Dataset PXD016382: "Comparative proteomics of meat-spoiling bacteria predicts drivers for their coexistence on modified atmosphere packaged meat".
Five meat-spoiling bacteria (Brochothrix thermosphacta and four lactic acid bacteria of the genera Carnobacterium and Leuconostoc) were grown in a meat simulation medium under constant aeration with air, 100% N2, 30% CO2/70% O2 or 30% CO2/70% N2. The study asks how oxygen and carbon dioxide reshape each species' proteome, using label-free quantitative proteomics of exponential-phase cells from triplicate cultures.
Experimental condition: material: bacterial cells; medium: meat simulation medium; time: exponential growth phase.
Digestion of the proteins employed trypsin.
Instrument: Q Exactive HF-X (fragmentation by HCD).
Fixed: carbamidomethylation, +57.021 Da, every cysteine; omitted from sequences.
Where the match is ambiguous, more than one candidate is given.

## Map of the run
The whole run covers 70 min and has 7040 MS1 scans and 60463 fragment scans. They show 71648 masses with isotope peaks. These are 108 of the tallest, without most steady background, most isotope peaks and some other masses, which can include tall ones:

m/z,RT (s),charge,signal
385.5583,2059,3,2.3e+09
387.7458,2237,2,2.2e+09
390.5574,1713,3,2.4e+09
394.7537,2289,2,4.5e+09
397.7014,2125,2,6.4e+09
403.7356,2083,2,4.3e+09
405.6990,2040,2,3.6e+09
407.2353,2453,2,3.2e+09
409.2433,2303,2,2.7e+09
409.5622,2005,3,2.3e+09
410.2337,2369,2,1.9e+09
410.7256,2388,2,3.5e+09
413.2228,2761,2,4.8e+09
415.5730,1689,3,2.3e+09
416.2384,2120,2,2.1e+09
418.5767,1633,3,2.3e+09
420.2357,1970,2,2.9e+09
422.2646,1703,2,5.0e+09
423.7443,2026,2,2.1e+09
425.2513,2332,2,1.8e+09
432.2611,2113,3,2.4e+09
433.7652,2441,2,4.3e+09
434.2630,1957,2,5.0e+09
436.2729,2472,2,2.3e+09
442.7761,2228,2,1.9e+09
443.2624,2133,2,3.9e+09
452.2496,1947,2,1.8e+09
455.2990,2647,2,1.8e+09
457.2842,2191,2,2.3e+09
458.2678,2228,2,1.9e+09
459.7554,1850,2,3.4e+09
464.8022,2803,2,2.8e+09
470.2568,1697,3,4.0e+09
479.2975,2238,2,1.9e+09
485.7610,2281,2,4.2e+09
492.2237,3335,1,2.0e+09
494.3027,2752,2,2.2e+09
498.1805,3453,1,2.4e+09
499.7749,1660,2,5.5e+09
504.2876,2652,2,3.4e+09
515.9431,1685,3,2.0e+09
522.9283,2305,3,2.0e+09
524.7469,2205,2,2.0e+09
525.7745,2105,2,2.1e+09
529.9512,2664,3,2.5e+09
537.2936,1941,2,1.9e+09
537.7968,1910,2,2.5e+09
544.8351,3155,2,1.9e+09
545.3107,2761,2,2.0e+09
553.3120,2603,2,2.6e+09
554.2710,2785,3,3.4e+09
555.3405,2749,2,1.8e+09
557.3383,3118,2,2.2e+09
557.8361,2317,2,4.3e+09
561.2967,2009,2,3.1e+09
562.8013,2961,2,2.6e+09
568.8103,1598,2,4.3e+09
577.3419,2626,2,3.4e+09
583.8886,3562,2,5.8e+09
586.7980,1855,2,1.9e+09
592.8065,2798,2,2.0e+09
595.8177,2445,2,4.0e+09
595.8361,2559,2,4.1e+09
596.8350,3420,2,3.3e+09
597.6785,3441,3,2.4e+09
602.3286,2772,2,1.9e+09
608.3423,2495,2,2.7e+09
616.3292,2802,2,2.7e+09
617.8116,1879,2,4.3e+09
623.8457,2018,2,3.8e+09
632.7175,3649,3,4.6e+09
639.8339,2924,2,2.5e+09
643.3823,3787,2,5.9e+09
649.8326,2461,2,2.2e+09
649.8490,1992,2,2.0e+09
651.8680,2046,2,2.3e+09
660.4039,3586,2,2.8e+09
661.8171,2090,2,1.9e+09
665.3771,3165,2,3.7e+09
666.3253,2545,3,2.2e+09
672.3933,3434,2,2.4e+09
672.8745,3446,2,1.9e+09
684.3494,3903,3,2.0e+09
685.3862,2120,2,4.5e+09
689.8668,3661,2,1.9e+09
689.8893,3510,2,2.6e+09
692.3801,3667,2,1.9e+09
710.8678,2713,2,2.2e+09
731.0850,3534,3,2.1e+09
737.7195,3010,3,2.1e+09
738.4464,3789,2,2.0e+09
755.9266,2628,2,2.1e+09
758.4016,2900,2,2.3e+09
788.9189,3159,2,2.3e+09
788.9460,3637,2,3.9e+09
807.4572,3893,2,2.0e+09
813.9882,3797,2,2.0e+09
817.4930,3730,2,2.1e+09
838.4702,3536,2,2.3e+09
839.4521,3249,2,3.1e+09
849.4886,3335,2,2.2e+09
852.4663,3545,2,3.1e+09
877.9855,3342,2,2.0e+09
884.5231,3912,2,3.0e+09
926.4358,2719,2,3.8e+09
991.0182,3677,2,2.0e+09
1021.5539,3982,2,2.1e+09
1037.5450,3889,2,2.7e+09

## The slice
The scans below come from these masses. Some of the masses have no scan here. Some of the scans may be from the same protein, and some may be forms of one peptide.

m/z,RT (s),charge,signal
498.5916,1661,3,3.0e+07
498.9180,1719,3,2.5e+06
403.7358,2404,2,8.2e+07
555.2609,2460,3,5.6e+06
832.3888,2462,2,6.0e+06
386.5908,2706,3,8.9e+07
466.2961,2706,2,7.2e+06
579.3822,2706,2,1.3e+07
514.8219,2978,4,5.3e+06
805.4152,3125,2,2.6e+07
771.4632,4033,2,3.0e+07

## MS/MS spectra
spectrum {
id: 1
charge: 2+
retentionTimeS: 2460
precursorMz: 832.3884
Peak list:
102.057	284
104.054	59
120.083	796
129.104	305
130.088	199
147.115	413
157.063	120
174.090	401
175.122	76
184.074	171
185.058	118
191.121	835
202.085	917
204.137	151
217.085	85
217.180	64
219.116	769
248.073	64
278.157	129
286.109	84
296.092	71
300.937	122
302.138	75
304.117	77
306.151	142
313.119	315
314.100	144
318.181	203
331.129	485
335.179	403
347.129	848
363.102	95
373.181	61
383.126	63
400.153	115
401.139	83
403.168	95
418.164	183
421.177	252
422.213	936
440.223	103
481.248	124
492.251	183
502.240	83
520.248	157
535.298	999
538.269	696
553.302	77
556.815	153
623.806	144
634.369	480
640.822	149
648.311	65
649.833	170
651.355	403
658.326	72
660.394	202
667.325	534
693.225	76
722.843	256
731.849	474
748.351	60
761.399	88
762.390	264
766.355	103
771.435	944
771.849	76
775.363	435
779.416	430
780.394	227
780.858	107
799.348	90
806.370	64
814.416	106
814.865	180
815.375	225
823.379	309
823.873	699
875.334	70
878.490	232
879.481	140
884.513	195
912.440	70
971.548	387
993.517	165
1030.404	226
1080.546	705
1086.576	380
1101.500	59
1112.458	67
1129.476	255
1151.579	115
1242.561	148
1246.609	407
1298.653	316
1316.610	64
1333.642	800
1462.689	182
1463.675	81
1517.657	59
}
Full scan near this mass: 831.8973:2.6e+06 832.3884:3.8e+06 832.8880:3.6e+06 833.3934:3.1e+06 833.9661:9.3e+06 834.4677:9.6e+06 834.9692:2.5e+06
First choice: NSESCDSIHVLSGMK, firm, 99%
From: Glycosyl transferase family 1 domain-containing protein (CNY62_04685, A0A1D2LXV5)
Ion assignments:
- y5, 535.298
- y7, 771.435
- y4, 422.213
- b2, 202.085
- y12, 1333.642
- precursor-NH3²⁺, 823.873
- y12²⁺, 667.325
- b3, 331.129
- y6, 634.369
- y13²⁺, 731.849
- y14²⁺, 775.363
- y1, 147.115
- y11, 1246.609
- y3, 335.179
- a2, 174.090
- y9, 971.548
- y10, 1086.576
- b3-H2O, 313.119
- precursor-H2O²⁺, 823.379
- y1-H2O, 129.104
- immonium E, 102.057
- y13-H2O²⁺, 722.843
- b10, 1129.476
- b9, 1030.404
- y1-NH3, 130.088
- y8, 884.513
- b4, 418.164
- y13, 1462.689
- b2-H2O, 184.074
- b11, 1242.561
- y11²⁺, 623.806
- b3-NH3, 314.100
- y2, 278.157
- b2-NH3, 185.058
- b4-H2O, 400.153
- y14-H2O²⁺, 766.355
- int(SCD), 363.102
- int(SE), 217.085
- int(SES-H2O), 286.109
- b4-NH3, 401.139
- int(SES), 304.117
- b6, 693.225
- y12-H2O²⁺, 658.326
- b8-H2O, 875.334
- y12-NH3, 1316.610
- int(SC), 248.073
- b14, 1517.657
- immonium M, 104.054

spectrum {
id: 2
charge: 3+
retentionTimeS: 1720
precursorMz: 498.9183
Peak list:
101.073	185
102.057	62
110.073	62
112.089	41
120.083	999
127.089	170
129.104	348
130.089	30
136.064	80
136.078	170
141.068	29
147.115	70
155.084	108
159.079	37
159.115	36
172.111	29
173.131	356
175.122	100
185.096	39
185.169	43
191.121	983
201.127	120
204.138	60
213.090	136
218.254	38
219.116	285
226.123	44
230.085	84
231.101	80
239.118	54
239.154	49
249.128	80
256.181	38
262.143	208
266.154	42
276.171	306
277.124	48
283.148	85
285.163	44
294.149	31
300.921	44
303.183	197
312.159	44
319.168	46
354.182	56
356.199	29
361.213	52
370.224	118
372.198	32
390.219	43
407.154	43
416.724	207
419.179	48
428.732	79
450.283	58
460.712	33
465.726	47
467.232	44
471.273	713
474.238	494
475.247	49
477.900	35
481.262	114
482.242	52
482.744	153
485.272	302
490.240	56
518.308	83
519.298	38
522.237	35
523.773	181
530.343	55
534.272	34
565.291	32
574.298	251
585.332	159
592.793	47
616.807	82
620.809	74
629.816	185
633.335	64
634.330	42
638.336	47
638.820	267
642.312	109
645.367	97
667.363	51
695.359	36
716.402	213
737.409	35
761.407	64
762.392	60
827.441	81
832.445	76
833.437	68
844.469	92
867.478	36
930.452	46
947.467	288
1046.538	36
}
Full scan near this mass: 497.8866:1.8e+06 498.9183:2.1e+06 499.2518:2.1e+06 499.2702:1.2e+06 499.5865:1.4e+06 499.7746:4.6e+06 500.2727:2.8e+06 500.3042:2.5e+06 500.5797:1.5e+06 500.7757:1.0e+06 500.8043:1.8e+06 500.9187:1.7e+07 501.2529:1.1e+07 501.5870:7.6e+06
First choice: AFETVN(+0.98)AQDKNTR, firm, 98%
From: Glycosyl transferase family 1 domain-containing protein (CNY62_04685, A0A1D2LXV5)
Ion assignments:
- immonium F, 120.083
- a2, 191.121
- y8²⁺, 474.238
- int(TV-CO), 173.131
- y2, 276.171
- y8, 947.467
- b2, 219.116
- y11²⁺, 638.820
- y10²⁺, 574.298
- y7²⁺, 416.724
- immonium Q, 101.073
- y11-H2O²⁺, 629.816
- y9²⁺, 523.773
- int(ET-H2O), 213.090
- int(TV), 201.127
- y1, 175.122
- y4, 518.308
- int(FE-CO), 249.128
- int(ET), 231.101
- y7, 832.445
- y5, 633.335
- y6, 761.407
- immonium E, 102.057
- int(FE), 277.124
- y8-NH3²⁺, 465.726
- y3, 390.219
- immonium R-NH3, 112.089
- y9, 1046.538
- y10-H2O²⁺, 565.291

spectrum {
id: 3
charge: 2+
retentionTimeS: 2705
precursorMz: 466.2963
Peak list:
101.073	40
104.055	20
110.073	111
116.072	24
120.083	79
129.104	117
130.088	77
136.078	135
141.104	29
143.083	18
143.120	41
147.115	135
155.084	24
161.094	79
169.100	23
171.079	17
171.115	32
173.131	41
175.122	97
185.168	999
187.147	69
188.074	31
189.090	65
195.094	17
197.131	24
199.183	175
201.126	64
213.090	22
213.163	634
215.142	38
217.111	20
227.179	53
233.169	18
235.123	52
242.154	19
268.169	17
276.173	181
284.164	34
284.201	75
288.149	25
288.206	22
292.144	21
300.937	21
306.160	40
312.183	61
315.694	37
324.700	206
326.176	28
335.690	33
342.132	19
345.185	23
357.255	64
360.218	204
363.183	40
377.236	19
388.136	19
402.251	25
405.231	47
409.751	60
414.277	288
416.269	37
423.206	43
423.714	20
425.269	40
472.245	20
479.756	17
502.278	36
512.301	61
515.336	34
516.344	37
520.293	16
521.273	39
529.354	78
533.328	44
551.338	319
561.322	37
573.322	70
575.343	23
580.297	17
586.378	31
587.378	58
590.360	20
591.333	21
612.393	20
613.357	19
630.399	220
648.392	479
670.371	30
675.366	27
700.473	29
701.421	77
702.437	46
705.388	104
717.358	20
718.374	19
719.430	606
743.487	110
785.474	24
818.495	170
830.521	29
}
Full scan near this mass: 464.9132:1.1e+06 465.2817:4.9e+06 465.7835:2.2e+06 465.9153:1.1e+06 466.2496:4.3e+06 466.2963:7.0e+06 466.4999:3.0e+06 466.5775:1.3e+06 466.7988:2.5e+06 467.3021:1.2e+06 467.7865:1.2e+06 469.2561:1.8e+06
First choice: LVAPHGPLK, firm, 99%
From: Glycosyl transferase family 1 domain-containing protein (CNY62_04685, A0A1D2LXV5)
Ion assignments:
- a2, 185.168
- b2, 213.163
- y7, 719.430
- y6, 648.392
- y5, 551.338
- y4, 414.277
- y6²⁺, 324.700
- y7²⁺, 360.218
- y5²⁺, 276.173
- y8, 818.495
- y1, 147.115
- y1-H2O, 129.104
- immonium H, 110.073
- y1-NH3, 130.088
- b3, 284.201
- y3, 357.255
- y8²⁺, 409.751
- int(PH), 235.123
- int(VAPH), 405.231
- int(VA-CO), 143.120
- int(APHG), 363.183
- int(APH), 306.160
- int(VA), 171.115
- int(AP-CO), 141.104
- b8, 785.474
- int(GP), 155.084
- int(AP), 169.100
- b6, 575.343
- int(PHG), 292.144
- int(VAP), 268.169

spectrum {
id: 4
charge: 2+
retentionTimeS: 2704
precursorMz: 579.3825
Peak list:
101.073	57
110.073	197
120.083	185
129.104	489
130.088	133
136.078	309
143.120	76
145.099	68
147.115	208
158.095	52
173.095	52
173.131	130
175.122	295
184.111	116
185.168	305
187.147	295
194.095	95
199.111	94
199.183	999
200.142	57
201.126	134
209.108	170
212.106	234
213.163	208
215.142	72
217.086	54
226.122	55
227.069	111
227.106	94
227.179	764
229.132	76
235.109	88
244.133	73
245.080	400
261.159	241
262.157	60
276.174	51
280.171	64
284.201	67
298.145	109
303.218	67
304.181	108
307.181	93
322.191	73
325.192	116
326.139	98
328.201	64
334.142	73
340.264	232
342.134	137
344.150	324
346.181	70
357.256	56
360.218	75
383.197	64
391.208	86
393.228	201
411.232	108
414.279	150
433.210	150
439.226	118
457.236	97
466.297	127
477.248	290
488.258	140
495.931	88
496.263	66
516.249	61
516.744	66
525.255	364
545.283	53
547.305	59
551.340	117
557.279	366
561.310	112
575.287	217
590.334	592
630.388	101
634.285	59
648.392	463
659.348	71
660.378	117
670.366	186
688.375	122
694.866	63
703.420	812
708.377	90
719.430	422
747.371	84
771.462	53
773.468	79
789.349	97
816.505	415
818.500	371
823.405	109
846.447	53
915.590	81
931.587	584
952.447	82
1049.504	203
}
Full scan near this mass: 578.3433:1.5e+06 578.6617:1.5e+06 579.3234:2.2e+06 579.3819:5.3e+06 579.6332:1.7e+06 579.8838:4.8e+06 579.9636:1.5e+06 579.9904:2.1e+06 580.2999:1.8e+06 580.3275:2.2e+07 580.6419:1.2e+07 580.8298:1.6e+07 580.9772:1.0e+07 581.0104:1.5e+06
Against scan 3, the neutral mass is about 226.17 Da heavier. The two peak together, so the shorter may have broken off the longer in the ion source. Shared peaks include scan 3's y3, y4, y5, y5²⁺, y6, y7, y7²⁺ and y8.
First choice: LILVAPHGPLK, firm, 99%
From: Glycosyl transferase family 1 domain-containing protein (CNY62_04685, A0A1D2LXV5)
Ion assignments:
- a2, 199.183
- b2, 227.179
- y9, 931.587
- y1-H2O, 129.104
- y6, 648.392
- y7, 719.430
- y8, 818.500
- b3, 340.264
- y1, 147.115
- immonium H, 110.073
- y4, 414.279
- y1-NH3, 130.088
- y9²⁺, 466.297
- y5, 551.340
- y7²⁺, 360.218
- int(LVA), 284.201
- y3, 357.256
- y5²⁺, 276.174

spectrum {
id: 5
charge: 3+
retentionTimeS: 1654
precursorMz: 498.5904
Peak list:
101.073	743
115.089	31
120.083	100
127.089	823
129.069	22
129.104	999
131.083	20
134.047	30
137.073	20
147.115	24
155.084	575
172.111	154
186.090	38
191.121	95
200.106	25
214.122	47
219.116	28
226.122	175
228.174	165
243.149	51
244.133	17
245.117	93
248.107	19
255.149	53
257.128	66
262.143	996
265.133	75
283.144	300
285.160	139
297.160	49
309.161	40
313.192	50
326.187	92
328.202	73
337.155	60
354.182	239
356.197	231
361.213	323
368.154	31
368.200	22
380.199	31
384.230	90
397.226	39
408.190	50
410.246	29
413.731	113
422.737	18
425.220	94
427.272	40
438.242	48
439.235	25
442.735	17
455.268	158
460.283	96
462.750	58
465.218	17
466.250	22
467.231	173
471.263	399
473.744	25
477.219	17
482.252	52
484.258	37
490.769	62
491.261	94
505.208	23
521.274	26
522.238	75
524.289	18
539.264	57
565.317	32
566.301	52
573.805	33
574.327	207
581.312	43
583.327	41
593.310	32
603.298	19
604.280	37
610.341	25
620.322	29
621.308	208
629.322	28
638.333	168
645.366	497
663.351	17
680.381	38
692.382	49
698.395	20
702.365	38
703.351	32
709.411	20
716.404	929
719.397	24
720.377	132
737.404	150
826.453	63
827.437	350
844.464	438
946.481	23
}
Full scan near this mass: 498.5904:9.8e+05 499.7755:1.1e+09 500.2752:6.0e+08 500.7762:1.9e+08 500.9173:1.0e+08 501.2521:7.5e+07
Against scan 2, this peptide measures about 0.98 Da lighter. The peaks in common include scan 2's b2. Shifted by that mass, divided by the ion's charge: that scan's y8 to 946.481, y8²⁺ to 473.744, y10²⁺ to 573.805.
First choice: AFETVNAQDKNTR, fair, 75%; else something unlisted, speculative, 25%
From: Glycosyl transferase family 1 domain-containing protein (CNY62_04685, A0A1D2LXV5), if the peptide is right
Ion assignments:
- immonium F, 120.083
- a2, 191.121
- y10²⁺, 573.805
- y12-NH3²⁺, 703.351
- b2, 219.116
- y11-H2O²⁺, 629.322
- y8²⁺, 473.744
- y8, 946.481
- y8-NH3²⁺, 465.218

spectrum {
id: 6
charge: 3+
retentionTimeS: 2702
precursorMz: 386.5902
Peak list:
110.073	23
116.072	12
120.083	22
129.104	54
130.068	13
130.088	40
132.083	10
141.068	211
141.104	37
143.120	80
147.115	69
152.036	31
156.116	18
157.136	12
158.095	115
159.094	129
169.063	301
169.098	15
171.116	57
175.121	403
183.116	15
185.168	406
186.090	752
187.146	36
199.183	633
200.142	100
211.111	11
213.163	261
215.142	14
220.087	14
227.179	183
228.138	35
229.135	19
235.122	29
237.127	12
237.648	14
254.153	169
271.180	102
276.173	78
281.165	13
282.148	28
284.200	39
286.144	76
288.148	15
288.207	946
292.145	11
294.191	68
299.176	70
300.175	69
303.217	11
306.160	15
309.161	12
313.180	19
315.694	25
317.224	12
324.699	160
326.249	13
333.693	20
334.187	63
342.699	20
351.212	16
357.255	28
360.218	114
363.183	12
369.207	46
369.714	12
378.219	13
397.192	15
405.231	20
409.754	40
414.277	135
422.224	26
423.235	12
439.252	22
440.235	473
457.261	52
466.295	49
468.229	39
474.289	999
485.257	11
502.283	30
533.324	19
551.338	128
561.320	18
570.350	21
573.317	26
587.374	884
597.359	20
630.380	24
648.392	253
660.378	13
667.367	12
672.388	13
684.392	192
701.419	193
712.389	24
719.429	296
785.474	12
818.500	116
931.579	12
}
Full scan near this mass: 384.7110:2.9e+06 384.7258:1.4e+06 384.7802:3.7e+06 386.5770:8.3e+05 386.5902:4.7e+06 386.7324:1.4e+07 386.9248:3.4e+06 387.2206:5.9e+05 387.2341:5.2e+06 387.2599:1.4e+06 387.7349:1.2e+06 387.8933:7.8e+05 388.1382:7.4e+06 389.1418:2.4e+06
Same neutral mass as scan 4, in a different charge state and at about the same time. The peaks in common include scan 4's y5, y5²⁺, y6, y7, y7²⁺, y8, y9 and y9²⁺.
First choice: LILVAPHGPLK, firm, 99%
From: Glycosyl transferase family 1 domain-containing protein (CNY62_04685, A0A1D2LXV5)
Ion assignments:
- a2, 199.183
- y7, 719.429
- y6, 648.392
- b2, 227.179
- y6²⁺, 324.699
- y4, 414.277
- y5, 551.338
- y8, 818.500
- y7²⁺, 360.218
- y5²⁺, 276.173
- y1, 147.115
- y1-H2O, 129.104
- y9²⁺, 466.295
- y1-NH3, 130.088
- y8²⁺, 409.754
- int(LVA), 284.200
- int(PHGPL), 502.283
- y3, 357.255
- immonium H, 110.073
- int(VAPH), 405.231
- int(APH), 306.160
- int(ILV), 326.249
- int(APHG), 363.183
- y9, 931.579
- int(PHG), 292.145

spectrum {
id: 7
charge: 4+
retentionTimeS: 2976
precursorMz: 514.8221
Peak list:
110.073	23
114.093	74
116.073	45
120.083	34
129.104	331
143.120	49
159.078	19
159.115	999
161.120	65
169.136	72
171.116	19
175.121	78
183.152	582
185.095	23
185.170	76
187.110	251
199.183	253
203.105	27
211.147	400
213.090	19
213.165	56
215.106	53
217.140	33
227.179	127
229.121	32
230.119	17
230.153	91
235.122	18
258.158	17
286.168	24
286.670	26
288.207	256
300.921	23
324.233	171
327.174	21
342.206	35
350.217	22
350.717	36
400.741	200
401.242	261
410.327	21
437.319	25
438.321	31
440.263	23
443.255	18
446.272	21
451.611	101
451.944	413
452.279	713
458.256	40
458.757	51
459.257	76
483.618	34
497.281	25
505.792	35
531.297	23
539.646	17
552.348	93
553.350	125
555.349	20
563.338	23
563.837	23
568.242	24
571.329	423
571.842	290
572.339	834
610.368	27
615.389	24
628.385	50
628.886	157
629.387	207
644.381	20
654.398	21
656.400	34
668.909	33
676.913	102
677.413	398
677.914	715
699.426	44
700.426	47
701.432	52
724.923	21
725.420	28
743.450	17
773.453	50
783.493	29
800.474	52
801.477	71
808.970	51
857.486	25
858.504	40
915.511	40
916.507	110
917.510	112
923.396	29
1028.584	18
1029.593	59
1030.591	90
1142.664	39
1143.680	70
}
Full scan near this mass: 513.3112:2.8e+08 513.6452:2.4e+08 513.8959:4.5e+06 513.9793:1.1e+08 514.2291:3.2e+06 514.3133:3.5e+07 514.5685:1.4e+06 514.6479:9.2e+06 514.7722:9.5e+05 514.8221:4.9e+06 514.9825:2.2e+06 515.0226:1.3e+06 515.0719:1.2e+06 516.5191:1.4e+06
First choice: LILVAPHGPLKSDVINQIK with an M+1 precursor, fair, 75%; else something unlisted, speculative, 25%
From: Glycosyl transferase family 1 domain-containing protein (CNY62_04685, A0A1D2LXV5), if the peptide is right
Ion assignments:
- y1-H2O, 129.104
- a2, 199.183
- b2, 227.179
- y15²⁺, 808.970
- y14²⁺, 773.453
- y16²⁺, 858.504
- y13³⁺, 483.618
- y12²⁺, 656.400
- b8-H2O, 783.493
- y13²⁺ M+1, 725.420
- y17³⁺, 610.368
- y5, 615.389
- immonium H, 110.073
- y13²⁺, 724.923
- y15³⁺, 539.646

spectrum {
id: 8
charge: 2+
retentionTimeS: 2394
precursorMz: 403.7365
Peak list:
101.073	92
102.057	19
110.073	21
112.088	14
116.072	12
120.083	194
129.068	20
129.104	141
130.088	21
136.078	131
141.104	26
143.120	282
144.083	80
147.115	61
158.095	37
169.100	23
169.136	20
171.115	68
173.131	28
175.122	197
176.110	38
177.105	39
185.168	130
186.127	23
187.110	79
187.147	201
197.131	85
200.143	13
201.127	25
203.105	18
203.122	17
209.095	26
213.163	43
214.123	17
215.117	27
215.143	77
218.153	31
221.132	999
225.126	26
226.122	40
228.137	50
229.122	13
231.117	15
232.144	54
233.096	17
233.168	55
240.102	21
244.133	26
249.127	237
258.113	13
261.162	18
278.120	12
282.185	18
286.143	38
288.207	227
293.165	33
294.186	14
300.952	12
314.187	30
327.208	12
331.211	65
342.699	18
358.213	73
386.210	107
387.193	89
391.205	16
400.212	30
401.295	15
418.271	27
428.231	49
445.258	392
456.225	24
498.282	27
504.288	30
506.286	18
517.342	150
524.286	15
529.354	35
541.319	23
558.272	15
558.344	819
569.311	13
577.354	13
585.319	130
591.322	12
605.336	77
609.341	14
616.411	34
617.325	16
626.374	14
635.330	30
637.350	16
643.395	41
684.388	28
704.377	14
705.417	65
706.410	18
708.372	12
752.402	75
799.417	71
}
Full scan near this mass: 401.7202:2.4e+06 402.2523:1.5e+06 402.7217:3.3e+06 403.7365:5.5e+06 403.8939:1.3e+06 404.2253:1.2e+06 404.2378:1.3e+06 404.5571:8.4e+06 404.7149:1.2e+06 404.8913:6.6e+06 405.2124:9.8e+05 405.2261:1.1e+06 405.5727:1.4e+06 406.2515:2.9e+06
First choice: TFINVGR, firm, 99%
From: Glycosyl transferase family 1 domain-containing protein (CNY62_04685, A0A1D2LXV5)
Ion assignments:
- a2, 221.132
- y5, 558.344
- y4, 445.258
- b2, 249.127
- y1, 175.122
- immonium F, 120.083
- y6, 705.417
- y3, 331.211
- int(FI-CO), 233.168
- y2, 232.144
- int(IN), 228.137
- y4-NH3, 428.231
- y1-NH3, 158.095
- y3-NH3, 314.187
- y2-NH3, 215.117
- int(NV-CO), 186.127
- y5-NH3, 541.319
- int(FI), 261.162
- int(NV), 214.123
- b2-H2O, 231.117
- immonium R-NH3, 112.088
- int(IN-CO), 200.143
- int(INV), 327.208

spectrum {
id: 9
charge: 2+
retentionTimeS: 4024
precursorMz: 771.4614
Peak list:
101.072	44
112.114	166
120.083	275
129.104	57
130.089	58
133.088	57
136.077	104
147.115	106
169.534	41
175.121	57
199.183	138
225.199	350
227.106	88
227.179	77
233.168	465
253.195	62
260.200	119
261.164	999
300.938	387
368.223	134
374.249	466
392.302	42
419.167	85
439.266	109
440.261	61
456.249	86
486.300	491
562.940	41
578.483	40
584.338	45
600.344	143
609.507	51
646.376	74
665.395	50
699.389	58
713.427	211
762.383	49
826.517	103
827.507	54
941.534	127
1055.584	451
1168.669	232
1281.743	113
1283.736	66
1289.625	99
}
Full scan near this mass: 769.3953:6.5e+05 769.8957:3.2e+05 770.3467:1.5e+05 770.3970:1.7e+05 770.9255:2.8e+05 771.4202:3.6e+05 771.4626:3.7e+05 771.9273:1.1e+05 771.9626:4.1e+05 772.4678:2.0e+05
First choice: LFLLNDLLNPEIK, firm, 99%
From: Glycosyl transferase family 1 domain-containing protein (CNY62_04685, A0A1D2LXV5)
Ion assignments:
- b2, 261.164
- y4, 486.300
- b3, 374.249
- a2, 233.168
- y9, 1055.584
- immonium F, 120.083
- y10, 1168.669
- y6, 713.427
- y5, 600.344
- int(LL-CO), 199.183
- y8, 941.534
- y2, 260.200
- y11, 1281.743
- y1, 147.115
- y7, 826.517
- int(PE), 227.106
- int(LLND), 456.249
- int(LL), 227.179
- y1-NH3, 130.089
- b6-NH3, 699.389
- y1-H2O, 129.104

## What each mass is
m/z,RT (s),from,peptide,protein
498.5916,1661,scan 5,AFETVNAQDKNTR (uncertain),"Glycosyl transferase family 1 domain-containing protein (A0A1D2LXV5), if the peptide is right"
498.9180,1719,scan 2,AFETVN(+0.98)AQDKNTR,Glycosyl transferase family 1 domain-containing protein (A0A1D2LXV5)
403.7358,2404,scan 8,TFINVGR,Glycosyl transferase family 1 domain-containing protein (A0A1D2LXV5)
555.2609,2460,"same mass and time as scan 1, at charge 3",NSESCDSIHVLSGMK,Glycosyl transferase family 1 domain-containing protein (A0A1D2LXV5)
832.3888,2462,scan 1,NSESCDSIHVLSGMK,Glycosyl transferase family 1 domain-containing protein (A0A1D2LXV5)
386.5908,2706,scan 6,LILVAPHGPLK,Glycosyl transferase family 1 domain-containing protein (A0A1D2LXV5)
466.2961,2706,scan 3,LVAPHGPLK,Glycosyl transferase family 1 domain-containing protein (A0A1D2LXV5)
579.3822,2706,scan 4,LILVAPHGPLK,Glycosyl transferase family 1 domain-containing protein (A0A1D2LXV5)
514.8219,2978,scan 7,LILVAPHGPLKSDVINQIK with an M+1 precursor (uncertain),"Glycosyl transferase family 1 domain-containing protein (A0A1D2LXV5), if the peptide is right"
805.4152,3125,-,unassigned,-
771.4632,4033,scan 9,LFLLNDLLNPEIK,Glycosyl transferase family 1 domain-containing protein (A0A1D2LXV5)

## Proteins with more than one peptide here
- Scans 1, 2, 3, 4, 6, 8 and 9: 6 peptides of Glycosyl transferase family 1 domain-containing protein (CNY62_04685, A0A1D2LXV5). These scans cover residues 709-728, 741-764 and 773-787 of its 891 residues. Scans 5 and 7 may belong here too.